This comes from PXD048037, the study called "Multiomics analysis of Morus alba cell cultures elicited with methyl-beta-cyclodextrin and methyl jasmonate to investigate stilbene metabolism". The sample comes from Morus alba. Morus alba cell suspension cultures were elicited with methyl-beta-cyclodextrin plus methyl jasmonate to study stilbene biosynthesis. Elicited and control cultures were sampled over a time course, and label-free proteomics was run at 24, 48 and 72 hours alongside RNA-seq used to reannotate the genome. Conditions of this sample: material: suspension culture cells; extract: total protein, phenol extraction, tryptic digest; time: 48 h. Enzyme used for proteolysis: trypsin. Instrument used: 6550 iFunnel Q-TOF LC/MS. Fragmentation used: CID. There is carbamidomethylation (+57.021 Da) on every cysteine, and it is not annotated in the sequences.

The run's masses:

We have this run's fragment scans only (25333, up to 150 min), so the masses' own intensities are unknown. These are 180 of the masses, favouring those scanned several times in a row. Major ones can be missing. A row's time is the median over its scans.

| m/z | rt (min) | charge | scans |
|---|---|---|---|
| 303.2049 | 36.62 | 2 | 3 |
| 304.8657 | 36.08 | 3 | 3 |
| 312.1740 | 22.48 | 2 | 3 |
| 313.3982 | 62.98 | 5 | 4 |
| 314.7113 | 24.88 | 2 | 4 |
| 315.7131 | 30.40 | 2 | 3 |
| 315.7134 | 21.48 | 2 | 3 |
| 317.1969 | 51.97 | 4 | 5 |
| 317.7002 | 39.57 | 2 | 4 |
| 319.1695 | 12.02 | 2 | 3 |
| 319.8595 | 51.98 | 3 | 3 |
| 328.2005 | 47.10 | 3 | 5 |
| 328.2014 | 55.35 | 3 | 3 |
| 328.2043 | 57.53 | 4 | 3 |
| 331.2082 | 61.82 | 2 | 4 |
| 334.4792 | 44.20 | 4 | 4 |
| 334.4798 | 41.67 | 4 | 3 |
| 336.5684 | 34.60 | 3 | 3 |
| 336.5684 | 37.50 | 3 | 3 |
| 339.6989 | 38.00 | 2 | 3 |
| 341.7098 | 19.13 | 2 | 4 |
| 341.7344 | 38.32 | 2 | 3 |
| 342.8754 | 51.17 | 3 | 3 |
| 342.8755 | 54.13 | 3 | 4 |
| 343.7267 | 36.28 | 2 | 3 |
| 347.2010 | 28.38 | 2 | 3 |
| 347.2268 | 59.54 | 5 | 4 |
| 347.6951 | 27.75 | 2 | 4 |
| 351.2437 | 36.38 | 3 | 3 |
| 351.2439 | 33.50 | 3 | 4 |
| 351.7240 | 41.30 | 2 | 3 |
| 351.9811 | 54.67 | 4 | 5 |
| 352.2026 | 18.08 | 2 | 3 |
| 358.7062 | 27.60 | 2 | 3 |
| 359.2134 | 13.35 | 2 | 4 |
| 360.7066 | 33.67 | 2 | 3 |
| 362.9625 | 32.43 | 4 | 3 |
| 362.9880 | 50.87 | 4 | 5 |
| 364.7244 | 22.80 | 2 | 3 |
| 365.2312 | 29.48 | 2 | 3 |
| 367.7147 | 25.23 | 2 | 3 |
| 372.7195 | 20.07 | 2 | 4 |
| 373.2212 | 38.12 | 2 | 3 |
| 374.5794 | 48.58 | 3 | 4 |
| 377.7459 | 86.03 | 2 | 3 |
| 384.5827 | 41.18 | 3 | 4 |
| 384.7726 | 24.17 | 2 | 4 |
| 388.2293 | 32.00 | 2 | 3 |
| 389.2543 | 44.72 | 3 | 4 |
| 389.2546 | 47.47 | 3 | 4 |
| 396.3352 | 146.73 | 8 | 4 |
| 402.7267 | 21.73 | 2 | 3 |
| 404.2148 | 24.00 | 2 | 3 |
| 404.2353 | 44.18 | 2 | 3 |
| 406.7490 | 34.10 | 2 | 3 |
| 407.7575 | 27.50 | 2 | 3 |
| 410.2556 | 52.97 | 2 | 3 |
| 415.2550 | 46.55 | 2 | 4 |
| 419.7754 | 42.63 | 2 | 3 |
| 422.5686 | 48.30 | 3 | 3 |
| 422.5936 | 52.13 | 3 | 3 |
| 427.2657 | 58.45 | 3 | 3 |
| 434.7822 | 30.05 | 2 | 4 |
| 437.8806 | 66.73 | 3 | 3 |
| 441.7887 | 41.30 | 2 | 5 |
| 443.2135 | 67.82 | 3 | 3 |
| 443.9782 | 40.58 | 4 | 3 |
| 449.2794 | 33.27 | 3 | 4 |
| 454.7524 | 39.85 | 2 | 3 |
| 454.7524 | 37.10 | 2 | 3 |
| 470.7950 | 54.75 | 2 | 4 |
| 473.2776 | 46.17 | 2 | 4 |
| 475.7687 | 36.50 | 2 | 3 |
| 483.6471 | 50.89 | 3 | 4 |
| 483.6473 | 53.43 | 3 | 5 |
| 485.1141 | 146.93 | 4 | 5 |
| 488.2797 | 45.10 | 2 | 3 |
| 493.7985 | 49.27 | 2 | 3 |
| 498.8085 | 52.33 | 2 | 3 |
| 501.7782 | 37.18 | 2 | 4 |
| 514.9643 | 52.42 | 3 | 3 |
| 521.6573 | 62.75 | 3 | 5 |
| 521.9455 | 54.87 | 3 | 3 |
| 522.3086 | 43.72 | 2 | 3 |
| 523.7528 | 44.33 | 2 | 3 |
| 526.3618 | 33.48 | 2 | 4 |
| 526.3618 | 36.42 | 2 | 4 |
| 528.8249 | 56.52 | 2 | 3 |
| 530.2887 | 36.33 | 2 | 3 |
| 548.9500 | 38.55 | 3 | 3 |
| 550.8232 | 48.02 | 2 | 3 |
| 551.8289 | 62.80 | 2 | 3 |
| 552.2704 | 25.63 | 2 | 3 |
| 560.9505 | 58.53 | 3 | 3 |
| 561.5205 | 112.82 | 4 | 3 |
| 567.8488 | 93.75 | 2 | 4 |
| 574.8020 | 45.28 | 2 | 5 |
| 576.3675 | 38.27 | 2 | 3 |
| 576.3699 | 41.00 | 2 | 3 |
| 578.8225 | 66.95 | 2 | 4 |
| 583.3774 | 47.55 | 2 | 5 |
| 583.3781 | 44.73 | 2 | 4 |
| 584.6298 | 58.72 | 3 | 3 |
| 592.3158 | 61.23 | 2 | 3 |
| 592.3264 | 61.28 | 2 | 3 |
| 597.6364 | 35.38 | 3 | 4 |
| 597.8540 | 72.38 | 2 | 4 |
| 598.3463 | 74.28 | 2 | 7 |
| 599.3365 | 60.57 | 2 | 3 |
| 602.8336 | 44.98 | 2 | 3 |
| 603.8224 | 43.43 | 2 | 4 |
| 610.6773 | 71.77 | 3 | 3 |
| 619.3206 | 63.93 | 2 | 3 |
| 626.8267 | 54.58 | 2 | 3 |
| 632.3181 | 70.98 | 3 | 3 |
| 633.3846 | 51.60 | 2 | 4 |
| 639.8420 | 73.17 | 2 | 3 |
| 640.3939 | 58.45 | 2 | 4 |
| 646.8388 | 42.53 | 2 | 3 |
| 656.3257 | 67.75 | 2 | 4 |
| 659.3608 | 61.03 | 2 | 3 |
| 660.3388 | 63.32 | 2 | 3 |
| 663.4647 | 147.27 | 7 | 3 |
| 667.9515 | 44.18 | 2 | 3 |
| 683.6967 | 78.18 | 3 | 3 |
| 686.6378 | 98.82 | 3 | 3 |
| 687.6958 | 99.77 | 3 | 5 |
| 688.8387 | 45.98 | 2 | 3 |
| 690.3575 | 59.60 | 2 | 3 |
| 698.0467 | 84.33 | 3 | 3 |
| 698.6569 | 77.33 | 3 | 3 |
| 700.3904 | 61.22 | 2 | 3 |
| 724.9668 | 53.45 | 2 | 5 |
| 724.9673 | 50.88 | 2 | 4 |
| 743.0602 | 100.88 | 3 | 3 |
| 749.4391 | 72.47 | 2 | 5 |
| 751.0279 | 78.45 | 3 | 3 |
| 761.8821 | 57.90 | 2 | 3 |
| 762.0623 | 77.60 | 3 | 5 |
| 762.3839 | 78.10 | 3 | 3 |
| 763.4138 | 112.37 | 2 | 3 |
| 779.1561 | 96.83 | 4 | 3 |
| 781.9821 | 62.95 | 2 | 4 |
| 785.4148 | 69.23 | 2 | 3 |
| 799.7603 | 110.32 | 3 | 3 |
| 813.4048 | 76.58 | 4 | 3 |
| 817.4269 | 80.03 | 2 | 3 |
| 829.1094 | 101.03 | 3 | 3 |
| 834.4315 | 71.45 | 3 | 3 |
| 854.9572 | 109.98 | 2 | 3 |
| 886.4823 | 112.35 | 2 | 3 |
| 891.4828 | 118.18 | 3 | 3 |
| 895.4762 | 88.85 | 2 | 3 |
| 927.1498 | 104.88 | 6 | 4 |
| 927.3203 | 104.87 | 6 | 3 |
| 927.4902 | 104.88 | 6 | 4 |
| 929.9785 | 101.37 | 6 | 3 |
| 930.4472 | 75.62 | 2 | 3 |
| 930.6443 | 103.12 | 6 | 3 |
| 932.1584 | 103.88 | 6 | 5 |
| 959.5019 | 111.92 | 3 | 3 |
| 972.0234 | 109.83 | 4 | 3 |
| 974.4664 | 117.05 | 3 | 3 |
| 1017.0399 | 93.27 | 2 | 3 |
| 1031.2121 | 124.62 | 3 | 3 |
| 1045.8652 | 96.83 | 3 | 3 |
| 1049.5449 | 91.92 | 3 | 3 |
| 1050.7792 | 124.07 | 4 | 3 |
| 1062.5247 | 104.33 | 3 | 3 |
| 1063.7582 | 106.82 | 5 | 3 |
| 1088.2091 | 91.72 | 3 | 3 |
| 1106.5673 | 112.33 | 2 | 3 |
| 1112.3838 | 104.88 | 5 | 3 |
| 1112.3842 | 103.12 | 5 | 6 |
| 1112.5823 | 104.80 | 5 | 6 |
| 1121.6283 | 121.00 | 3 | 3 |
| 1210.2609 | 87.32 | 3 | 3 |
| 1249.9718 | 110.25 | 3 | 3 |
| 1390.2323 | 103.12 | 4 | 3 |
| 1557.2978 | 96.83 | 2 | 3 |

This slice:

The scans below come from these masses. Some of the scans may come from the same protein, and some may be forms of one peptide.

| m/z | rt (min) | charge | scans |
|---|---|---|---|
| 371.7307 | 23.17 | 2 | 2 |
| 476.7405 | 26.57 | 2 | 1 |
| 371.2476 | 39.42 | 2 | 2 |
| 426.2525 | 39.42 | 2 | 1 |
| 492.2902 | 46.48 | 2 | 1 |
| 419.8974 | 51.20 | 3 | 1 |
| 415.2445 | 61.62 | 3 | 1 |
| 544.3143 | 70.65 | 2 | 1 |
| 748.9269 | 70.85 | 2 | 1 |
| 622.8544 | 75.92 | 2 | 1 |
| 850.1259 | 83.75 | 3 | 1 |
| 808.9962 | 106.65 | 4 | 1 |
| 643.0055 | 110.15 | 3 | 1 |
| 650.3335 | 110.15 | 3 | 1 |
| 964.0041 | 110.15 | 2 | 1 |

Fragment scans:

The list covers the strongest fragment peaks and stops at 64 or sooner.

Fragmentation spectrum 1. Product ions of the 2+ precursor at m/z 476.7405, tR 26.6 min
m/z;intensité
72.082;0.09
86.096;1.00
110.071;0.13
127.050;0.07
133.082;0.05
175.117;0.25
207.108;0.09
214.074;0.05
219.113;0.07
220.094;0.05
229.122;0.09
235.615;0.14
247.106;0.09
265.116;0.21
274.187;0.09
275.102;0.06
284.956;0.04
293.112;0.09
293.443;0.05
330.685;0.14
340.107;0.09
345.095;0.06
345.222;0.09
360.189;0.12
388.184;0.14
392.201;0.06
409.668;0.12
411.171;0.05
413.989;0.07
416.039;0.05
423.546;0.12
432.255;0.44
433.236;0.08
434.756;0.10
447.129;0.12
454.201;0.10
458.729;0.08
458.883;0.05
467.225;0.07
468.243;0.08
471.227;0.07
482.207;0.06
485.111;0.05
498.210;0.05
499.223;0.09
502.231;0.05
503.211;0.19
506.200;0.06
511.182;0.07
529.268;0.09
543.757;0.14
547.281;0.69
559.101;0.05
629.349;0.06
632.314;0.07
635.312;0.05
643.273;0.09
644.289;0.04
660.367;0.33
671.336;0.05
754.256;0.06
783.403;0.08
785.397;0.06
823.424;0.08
Marked peaks: 175.117: y1 +R, 274.187: y2 +V, 345.222: y3 +A, 432.255: y4 +S, 547.281: y5 +D, 660.367: y6 +I, 330.685: y6²⁺, 823.424: y7 +Y, 293.112: b2 +EY, 529.268: y5-H2O, 275.102: b2-H2O, 388.184: b3-H2O, 503.211: b4-H2O, 265.116: a2, 72.082: immonium V, 86.096: immonium L/I
Top candidate: EYIDSAVR
Estimated confidence: 99%
Source protein: 40S ribosomal protein S3-3 (L484_027355, W9QJX2, Morus notabilis)

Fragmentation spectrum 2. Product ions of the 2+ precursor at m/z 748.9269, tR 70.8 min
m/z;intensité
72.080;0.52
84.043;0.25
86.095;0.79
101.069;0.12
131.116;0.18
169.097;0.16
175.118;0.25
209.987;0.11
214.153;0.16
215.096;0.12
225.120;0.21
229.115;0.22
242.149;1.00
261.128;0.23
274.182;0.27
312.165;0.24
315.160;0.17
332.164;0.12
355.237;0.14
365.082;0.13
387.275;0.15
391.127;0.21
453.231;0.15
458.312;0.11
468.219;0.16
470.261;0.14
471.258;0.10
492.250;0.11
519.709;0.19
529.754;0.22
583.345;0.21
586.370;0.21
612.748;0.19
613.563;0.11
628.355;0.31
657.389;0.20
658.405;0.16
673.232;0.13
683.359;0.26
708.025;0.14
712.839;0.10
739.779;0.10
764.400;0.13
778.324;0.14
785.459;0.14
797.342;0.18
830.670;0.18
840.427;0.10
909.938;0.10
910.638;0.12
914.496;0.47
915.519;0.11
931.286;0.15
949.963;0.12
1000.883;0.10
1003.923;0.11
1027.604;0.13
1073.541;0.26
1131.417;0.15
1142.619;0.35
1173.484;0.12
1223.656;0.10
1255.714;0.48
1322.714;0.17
Marked peaks: 175.118: y1 +R, 274.182: y2 +V, 387.275: y3 +L, 458.312: y4 +A, 586.370: y5 +Q, 785.459: y7 +QA, 914.496: y8 +E, 1027.604: y9 +I, 1142.619: y10 +D, 1255.714: y11 +L, 628.355: y11²⁺, 242.149: b2 +IQ, 355.237: b3 +L, 470.261: b4 +D, 583.345: b5 +I, 1223.656: b11, 1322.714: b12 +V, 225.120: b2-NH3, 453.231: b4-NH3, 214.153: a2, 72.080: immonium V, 84.043: immonium E-H2O, 86.095: immonium L/I
Top candidate: IQLDIEQAQALVR
Estimated confidence: 99%
Source protein: C2H2-type domain-containing protein (L484_022506, W9QUS4, Morus notabilis)

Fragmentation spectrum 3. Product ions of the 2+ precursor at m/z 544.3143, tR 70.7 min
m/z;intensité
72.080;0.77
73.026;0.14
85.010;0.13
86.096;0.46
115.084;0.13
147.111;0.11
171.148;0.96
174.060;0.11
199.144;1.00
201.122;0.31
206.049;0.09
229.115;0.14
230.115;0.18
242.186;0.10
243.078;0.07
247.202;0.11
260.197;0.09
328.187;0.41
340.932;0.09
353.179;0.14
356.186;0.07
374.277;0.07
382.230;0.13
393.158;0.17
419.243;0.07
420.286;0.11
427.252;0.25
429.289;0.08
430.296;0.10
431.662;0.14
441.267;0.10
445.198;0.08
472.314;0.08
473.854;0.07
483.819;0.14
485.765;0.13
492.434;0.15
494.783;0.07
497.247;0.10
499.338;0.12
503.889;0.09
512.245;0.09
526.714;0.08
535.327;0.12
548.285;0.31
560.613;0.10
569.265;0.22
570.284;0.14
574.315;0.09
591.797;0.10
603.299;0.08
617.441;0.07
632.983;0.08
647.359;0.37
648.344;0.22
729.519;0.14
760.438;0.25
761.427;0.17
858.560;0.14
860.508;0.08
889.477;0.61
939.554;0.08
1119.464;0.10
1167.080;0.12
Marked peaks: 419.243: y3 +MLR, 548.285: y4 +E, 647.359: y5 +V, 760.438: y6 +I, 889.477: y7 +E, 494.783: y8²⁺ +V, 199.144: b2 +VV, 328.187: b3 +E, 441.267: b4 +I, 485.765: y8-H2O²⁺, 171.148: a2, 72.080: immonium V, 86.096: immonium L/I
Top candidate: VVEIVEMLR
Estimated confidence: 99%
Source protein: NADH dehydrogenase [ubiquinone] flavoprotein 2 (L484_025727, W9R3Y3, Morus notabilis)

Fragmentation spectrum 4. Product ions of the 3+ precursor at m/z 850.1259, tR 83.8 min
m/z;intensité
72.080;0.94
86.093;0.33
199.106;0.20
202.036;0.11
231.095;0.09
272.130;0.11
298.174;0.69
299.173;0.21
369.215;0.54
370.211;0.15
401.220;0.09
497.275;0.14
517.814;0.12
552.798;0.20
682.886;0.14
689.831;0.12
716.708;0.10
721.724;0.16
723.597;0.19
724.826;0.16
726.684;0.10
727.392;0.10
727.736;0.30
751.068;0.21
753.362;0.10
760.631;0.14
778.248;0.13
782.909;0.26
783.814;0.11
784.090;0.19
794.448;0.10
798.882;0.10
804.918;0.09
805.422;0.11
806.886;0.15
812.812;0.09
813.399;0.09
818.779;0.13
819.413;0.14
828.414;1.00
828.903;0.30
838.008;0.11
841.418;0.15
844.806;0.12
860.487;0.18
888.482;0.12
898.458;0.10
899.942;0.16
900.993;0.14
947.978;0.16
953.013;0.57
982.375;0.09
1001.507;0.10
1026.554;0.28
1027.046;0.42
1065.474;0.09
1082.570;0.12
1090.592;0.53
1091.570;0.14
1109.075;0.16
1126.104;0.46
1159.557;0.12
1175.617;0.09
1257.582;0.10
Marked peaks: 517.814: y9²⁺, 860.487: y15²⁺, 953.013: y17²⁺ +NA, 1026.554: y18²⁺ +F, 1090.592: y19²⁺ +Q, 1126.104: y20²⁺ +A, 751.068: y20³⁺, 1175.617: y21²⁺ +V, 784.090: y21³⁺, 199.106: b2 +[Formyl]-AV, 298.174: b3 +V, 369.215: b4 +A, 497.275: b5 +Q, 794.448: y14-NH3²⁺, 299.173: int(VAQ), 72.080: immonium V, 86.093: immonium L/I
Top candidate: [Formyl]-AVVAQFNADQLLTDRPHVSALVR
Estimated confidence: 40%
Close rivals: other [60%]
Source protein: Prohibitin (L484_017655, W9S8G3, Morus notabilis), if the peptide is right

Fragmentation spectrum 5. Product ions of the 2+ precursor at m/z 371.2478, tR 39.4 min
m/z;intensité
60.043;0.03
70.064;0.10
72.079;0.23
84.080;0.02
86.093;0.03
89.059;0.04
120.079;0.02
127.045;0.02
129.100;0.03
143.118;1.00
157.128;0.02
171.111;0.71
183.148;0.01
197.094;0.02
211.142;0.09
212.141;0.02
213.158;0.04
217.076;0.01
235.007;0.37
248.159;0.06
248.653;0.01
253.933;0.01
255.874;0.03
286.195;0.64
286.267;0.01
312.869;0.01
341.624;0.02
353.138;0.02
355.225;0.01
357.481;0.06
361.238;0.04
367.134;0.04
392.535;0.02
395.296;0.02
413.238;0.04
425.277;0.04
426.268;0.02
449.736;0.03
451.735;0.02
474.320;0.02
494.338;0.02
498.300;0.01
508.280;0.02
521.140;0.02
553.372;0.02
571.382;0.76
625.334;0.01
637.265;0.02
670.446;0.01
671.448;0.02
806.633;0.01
Marked peaks: 248.159: y2 +TK, 361.238: y3 +L, 474.320: y4 +L, 571.382: y5 +P, 286.195: y5²⁺, 670.446: y6 +V, 171.111: b2 +AV, 494.338: b5 +PLL, 129.100: y1-H2O, 553.372: y5-H2O, 143.118: a2, 183.148: int(PL-CO), 211.142: int(PL), 70.064: immonium P, 72.079: immonium V, 84.080: immonium K-NH3, 86.093: immonium L/I
Top candidate: AVPLLTK
Estimated confidence: 95%
Source protein: 60S ribosomal protein L32-1 (L484_015831, W9RDP8, Morus notabilis)

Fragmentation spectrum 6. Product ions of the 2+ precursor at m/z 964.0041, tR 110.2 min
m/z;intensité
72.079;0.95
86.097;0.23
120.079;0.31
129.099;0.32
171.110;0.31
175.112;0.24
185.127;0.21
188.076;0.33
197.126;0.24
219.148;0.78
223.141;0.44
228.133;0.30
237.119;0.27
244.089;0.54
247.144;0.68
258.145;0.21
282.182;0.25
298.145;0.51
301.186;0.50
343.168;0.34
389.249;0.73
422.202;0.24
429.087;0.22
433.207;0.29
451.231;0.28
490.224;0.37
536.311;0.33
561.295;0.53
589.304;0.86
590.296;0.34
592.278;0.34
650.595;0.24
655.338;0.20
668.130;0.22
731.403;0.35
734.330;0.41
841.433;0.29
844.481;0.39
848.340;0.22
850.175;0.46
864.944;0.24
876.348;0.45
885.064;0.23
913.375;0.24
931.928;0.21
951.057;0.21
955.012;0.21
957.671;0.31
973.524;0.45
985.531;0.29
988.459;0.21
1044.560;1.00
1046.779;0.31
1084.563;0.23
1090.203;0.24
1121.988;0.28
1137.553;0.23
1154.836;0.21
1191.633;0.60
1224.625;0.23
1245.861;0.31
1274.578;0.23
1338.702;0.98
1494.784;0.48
Marked peaks: 389.249: y3 +LTR, 731.403: y6 +NEV, 844.481: y7 +L, 973.524: y8 +E, 1044.560: y9 +A, 1191.633: y10 +F, 1338.702: y11 +F, 1494.784: y13 +GV, 247.144: b2 +FV, 433.207: b4 +AD, 490.224: b5 +G, 589.304: b6 +V, 219.148: a2, 955.012: p-H2O²⁺, 171.110: int(VA), 228.133: int(LN), 451.231: int(GVFF), 72.079: immonium V, 86.097: immonium L/I, 120.079: immonium F
Top candidate: FVADGVFFAELNEVLTR
Estimated confidence: 99%
Source protein: 40S ribosomal protein S3-3 (L484_027355, W9QJX2, Morus notabilis)

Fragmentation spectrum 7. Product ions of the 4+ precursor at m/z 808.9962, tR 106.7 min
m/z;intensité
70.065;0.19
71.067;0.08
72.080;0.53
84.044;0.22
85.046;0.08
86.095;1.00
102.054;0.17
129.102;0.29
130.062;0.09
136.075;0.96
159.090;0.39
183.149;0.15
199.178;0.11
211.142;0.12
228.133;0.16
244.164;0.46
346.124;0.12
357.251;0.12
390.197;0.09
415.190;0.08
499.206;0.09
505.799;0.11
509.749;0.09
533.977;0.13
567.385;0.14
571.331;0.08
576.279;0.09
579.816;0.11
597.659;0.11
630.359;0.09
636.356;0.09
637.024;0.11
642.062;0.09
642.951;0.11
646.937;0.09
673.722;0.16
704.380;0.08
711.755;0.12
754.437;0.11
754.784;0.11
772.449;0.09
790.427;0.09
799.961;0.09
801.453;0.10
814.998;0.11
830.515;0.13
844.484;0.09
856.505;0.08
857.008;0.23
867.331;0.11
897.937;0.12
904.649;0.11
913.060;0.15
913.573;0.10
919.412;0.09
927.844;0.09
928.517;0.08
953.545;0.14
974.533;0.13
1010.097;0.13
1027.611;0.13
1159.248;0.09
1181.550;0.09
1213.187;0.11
Marked peaks: no ion series assigned
Top candidate: unknown

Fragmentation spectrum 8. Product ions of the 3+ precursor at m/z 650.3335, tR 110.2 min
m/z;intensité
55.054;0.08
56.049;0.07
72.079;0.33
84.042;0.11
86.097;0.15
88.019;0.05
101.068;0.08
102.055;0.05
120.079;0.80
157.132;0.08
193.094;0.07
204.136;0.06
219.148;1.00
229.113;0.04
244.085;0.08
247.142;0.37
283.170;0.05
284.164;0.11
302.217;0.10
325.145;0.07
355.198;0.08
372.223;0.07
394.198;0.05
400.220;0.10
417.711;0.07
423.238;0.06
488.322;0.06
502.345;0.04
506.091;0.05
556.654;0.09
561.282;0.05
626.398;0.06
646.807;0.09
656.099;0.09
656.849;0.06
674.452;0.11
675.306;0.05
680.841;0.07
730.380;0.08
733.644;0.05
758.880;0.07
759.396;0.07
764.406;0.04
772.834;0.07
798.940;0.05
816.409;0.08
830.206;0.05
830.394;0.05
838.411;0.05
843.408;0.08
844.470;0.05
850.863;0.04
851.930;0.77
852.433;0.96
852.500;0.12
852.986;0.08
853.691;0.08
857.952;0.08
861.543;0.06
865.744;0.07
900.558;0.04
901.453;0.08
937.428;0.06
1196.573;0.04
Marked peaks: 488.322: y4, 680.841: y11²⁺, 730.380: y12²⁺ +V, 758.880: y13²⁺ +G, 816.409: y14²⁺ +D, 851.930: y15²⁺ +A, 901.453: y16²⁺ +V, 247.142: b2 +FV, 372.223: y3-NH3, 1196.573: y10-NH3, 843.408: y15-NH3²⁺, 219.148: a2, 72.079: immonium V, 86.097: immonium L/I, 102.055: immonium E, 120.079: immonium F, 852.433: y15²⁺ M+1
Top candidate: FVADGVFFAELNEVLTR plus a sodium ion in place of a proton (+21.982 Da), site not determined
Estimated confidence: 30%
Close rivals: other [70%]
Source protein: 40S ribosomal protein S3-3 (L484_027355, W9QJX2, Morus notabilis), if the peptide is right

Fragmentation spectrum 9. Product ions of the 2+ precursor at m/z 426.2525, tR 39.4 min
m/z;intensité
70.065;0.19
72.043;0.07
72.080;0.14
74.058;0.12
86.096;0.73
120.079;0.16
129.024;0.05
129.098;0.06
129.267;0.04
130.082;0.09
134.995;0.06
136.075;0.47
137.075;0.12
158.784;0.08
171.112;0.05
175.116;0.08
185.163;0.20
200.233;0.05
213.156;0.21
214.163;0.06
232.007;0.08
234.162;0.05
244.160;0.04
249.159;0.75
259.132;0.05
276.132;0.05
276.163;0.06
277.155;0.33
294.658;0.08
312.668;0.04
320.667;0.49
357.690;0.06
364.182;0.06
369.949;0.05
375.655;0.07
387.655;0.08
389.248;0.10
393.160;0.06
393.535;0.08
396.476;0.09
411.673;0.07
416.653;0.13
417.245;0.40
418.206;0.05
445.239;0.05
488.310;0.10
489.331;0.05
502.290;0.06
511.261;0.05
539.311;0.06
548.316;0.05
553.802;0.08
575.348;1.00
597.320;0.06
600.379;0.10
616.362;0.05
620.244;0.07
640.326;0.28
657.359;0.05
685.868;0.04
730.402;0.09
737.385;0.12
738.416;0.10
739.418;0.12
Marked peaks: 175.116: y1 +R, 276.163: y2 +T, 389.248: y3 +L, 488.310: y4 +V, 575.348: y5 +S, 738.416: y6 +Y, 277.155: b2 +LY, 364.182: b3 +S, 445.239: b4-H2O, 249.159: a2, 417.245: p-H2O²⁺, 185.163: int(VL-CO), 213.156: int(VL), 72.080: immonium V, 74.058: immonium T, 86.096: immonium L/I, 136.075: immonium Y
Top candidate: LYSVLTR
Estimated confidence: 99%
Source protein: Branched-chain-amino-acid aminotransferase (L484_007773, W9RKD9, Morus notabilis)

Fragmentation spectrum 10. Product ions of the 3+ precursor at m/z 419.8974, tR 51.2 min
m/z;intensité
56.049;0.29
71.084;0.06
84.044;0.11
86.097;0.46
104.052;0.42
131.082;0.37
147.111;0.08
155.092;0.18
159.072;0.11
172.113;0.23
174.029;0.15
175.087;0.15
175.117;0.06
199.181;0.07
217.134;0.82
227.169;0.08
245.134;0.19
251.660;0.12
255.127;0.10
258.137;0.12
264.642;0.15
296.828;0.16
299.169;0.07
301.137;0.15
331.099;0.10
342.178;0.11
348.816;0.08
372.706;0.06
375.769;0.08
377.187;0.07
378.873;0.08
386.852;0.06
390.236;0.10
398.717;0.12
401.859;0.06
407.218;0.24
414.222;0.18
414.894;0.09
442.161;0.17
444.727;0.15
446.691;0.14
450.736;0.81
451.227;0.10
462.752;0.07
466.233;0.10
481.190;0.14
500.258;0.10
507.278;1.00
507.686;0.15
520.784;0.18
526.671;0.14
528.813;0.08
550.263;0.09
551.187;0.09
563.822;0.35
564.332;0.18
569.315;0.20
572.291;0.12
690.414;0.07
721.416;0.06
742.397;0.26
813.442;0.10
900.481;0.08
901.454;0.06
Marked peaks: 175.117: y1 +R, 572.291: y4 +HYP, 742.397: y6 +GI, 813.442: y7 +A, 407.218: y7²⁺, 900.481: y8 +S, 450.736: y8²⁺, 507.278: y9²⁺ +I, 563.822: y10²⁺ +L, 245.134: b2 +ML, 217.134: a2, 414.222: p-NH3³⁺, 86.097: immonium L/I, 104.052: immonium M
Top candidate: MLISAGIHYPR
Estimated confidence: 99%
Source protein: Beta-galactosidase (L484_008787, W9SXA5, Morus notabilis)

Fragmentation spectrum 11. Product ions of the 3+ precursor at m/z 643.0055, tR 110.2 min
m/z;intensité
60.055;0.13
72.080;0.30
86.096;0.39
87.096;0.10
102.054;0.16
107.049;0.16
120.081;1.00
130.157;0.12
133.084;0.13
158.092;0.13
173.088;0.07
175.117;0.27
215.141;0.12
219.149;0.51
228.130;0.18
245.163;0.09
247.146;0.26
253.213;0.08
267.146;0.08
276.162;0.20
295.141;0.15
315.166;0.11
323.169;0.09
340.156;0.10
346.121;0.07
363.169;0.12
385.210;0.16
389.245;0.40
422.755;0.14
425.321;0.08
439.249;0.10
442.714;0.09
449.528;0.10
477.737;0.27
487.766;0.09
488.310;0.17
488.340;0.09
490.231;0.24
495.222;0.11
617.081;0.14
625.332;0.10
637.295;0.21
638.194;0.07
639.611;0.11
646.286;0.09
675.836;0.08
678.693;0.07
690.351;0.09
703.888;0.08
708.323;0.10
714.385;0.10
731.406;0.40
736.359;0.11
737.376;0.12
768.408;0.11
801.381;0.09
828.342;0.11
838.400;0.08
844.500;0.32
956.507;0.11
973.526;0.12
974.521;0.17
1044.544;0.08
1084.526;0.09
Same neutral mass as scan 6, at another charge and at about the same time. Shared peaks include that scan's b2, b5, y3, y6, y7, y8 and y9.
Marked peaks: 175.117: y1 +R, 276.162: y2 +T, 389.245: y3 +L, 488.310: y4 +V, 731.406: y6 +NE, 844.500: y7 +L, 422.755: y7²⁺, 973.526: y8 +E, 1044.544: y9 +A, 247.146: b2 +FV, 490.231: b5 +ADG, 736.359: b7 +VF, 158.092: y1-NH3, 714.385: y6-NH3, 956.507: y8-NH3, 219.149: a2, 267.146: int(FF-CO), 295.141: int(FF), 495.222: int(FFAE), 72.080: immonium V, 86.096: immonium L/I, 102.054: immonium E, 120.081: immonium F
Top candidate: FVADGVFFAELNEVLTR
Estimated confidence: 99%
Source protein: 40S ribosomal protein S3-3 (L484_027355, W9QJX2, Morus notabilis)

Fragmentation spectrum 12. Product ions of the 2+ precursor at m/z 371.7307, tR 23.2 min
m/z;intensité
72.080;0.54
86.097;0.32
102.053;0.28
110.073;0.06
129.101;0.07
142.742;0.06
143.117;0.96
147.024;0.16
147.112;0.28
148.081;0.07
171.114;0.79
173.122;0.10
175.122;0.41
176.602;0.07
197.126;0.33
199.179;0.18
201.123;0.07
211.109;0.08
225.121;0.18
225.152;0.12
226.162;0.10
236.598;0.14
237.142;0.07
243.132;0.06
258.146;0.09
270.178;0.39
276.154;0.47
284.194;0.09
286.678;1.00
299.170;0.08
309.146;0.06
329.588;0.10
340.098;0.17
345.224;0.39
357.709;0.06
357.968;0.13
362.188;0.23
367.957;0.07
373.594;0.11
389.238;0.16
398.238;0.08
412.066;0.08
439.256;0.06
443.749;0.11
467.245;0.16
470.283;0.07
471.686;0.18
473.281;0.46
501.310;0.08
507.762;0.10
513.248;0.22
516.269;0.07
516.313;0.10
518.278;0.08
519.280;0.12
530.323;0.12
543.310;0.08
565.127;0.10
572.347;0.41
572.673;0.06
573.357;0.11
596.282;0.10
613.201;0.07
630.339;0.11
Marked peaks: no ion series assigned
Top candidate: not identified

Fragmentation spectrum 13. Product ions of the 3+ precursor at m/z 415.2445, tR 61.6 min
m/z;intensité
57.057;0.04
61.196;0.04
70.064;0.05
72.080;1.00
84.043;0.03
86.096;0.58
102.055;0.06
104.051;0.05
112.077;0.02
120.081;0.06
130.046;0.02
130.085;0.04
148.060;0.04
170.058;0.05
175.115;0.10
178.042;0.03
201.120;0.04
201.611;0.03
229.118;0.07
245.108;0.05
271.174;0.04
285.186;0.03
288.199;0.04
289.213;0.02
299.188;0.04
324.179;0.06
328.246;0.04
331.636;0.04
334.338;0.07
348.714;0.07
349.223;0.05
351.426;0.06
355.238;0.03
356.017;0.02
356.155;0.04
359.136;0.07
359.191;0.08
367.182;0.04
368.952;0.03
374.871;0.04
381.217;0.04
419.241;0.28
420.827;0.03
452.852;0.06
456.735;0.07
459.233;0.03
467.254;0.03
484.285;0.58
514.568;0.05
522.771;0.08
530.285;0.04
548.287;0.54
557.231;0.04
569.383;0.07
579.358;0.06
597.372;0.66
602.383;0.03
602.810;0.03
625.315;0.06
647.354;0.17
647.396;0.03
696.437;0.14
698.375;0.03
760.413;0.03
Compared with scan 3, this peptide measures about 156.10 Da heavier. The peaks in common include that scan's y3, y4 and y5. Moved by the same mass: that scan's b3 to 484.285 (b4 here), b4 to 597.372 (b5 here).
Marked peaks: 175.115: y1 +R, 288.199: y2 +L, 419.241: y3 +M, 548.287: y4 +E, 647.354: y5 +V, 324.179: y5²⁺, 484.285: b4, 597.372: b5 +I, 299.188: b5²⁺, 696.437: b6 +V, 271.174: y2-NH3, 201.611: y3-NH3²⁺, 467.254: b4-NH3, 579.358: b5-H2O, 229.118: int(VE), 72.080: immonium V, 84.043: immonium E-H2O, 86.096: immonium L/I, 102.055: immonium E, 104.051: immonium M
Top candidate: RVVEIVEMLR
Estimated confidence: 99%
Source protein: NADH dehydrogenase [ubiquinone] flavoprotein 2 (L484_025727, W9R3Y3, Morus notabilis)

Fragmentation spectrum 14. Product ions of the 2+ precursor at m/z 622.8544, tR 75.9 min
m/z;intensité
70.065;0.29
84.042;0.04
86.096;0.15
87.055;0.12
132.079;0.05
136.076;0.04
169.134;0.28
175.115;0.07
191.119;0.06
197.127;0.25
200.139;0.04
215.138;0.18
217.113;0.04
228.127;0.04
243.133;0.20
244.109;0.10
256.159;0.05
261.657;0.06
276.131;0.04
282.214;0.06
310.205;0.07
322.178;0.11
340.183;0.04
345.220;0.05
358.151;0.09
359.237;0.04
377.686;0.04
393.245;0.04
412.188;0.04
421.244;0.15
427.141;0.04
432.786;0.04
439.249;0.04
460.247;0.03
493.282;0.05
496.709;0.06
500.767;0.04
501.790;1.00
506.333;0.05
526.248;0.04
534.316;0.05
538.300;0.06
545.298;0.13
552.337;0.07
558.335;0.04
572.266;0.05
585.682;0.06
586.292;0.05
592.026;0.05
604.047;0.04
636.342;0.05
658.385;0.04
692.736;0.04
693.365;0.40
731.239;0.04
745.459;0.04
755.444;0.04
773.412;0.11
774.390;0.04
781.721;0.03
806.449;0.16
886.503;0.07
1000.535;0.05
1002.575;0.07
Marked peaks: 175.115: y1 +R, 636.342: y6, 693.365: y7 +G, 806.449: y8 +I, 1002.575: y10 +PV, 501.790: y10²⁺, 558.335: y11²⁺ +L, 243.133: b2 +EL, 340.183: b3 +P, 439.249: b4 +V, 552.337: b5 +I, 493.282: y10-NH3²⁺, 322.178: b3-H2O, 421.244: b4-H2O, 215.138: a2, 169.134: int(PV-CO), 197.127: int(PV), 70.065: immonium P, 86.096: immonium L/I
Top candidate: ELPVIGGSGLFR
Estimated confidence: 99%
Source protein: Dirigent protein (L484_016709, W9RQ57, Morus notabilis)

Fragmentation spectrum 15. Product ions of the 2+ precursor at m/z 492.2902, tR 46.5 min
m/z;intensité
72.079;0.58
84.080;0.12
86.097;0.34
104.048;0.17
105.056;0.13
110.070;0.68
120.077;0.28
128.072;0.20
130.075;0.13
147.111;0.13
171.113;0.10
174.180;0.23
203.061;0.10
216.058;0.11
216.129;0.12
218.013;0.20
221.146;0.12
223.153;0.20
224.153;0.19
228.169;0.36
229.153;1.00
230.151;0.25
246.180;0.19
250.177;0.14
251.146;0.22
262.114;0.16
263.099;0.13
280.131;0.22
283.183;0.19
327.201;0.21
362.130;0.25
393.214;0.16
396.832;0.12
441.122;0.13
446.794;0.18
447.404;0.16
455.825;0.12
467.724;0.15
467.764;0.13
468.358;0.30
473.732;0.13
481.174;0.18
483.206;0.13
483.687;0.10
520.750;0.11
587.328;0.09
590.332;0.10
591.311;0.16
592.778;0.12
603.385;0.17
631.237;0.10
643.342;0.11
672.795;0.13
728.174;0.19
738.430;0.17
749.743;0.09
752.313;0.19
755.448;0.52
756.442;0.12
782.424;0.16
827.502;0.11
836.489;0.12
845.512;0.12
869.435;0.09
Marked peaks: 147.111: y1 +K, 246.180: y2 +V, 603.385: y5 +PLF, 845.512: y7 +LE, 251.146: b2 +HL, 590.332: b5 +EPL, 228.169: y2-H2O, 229.153: y2-NH3, 827.502: y7-H2O, 223.153: a2, 72.079: immonium V, 84.080: immonium K-NH3, 86.097: immonium L/I, 110.070: immonium H
Top candidate: HLEPLFVK picked at isotope +1
Estimated confidence: 99%
Source protein: Purple acid phosphatase (L484_000649, W9SPY4, Morus notabilis)

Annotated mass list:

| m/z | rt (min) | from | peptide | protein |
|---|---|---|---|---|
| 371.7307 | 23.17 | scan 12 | unlabelled | - |
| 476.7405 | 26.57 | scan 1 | EYIDSAVR | 40S ribosomal protein S3-3 (W9QJX2) |
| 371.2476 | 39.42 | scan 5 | AVPLLTK | 60S ribosomal protein L32-1 (W9RDP8) |
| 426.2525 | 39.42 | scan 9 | LYSVLTR | Branched-chain-amino-acid aminotransferase (W9RKD9) |
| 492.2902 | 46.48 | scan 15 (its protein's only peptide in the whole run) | HLEPLFVK picked at isotope +1 | Purple acid phosphatase (W9SPY4) (rests on one peptide) |
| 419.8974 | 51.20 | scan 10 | MLISAGIHYPR | Beta-galactosidase (W9SXA5) |
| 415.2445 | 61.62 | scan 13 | RVVEIVEMLR | NADH dehydrogenase [ubiquinone] flavoprotein 2 (W9R3Y3) |
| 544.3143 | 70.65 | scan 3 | VVEIVEMLR | NADH dehydrogenase [ubiquinone] flavoprotein 2 (W9R3Y3) |
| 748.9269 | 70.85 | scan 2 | IQLDIEQAQALVR | C2H2-type domain-containing protein (W9QUS4) |
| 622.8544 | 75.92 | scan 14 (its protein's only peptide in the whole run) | ELPVIGGSGLFR | Dirigent protein (W9RQ57) (rests on one peptide) |
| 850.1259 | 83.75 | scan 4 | [Formyl]-AVVAQFNADQLLTDRPHVSALVR (only a guess) | Prohibitin (W9S8G3), if the peptide is right |
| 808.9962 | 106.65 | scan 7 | unlabelled | - |
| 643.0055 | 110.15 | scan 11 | FVADGVFFAELNEVLTR | 40S ribosomal protein S3-3 (W9QJX2) |
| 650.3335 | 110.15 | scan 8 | FVADGVFFAELNEVLTR, carrying a sodium ion in place of a proton (+21.982 Da) at an undetermined site (only a guess) | 40S ribosomal protein S3-3 (W9QJX2), if the peptide is right |
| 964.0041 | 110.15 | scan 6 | FVADGVFFAELNEVLTR | 40S ribosomal protein S3-3 (W9QJX2) |

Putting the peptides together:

- Scans 1, 6 and 11: 2 peptides of 40S ribosomal protein S3-3 (L484_027355, W9QJX2, Morus notabilis). These scans cover residues 94-110 and 249-256 of its 323 residues. Scan 8 may belong here too.
- Scans 3 and 13: 2 peptides of NADH dehydrogenase [ubiquinone] flavoprotein 2 (L484_025727, W9R3Y3, Morus notabilis). These scans cover residues 269-278 of its 319 residues.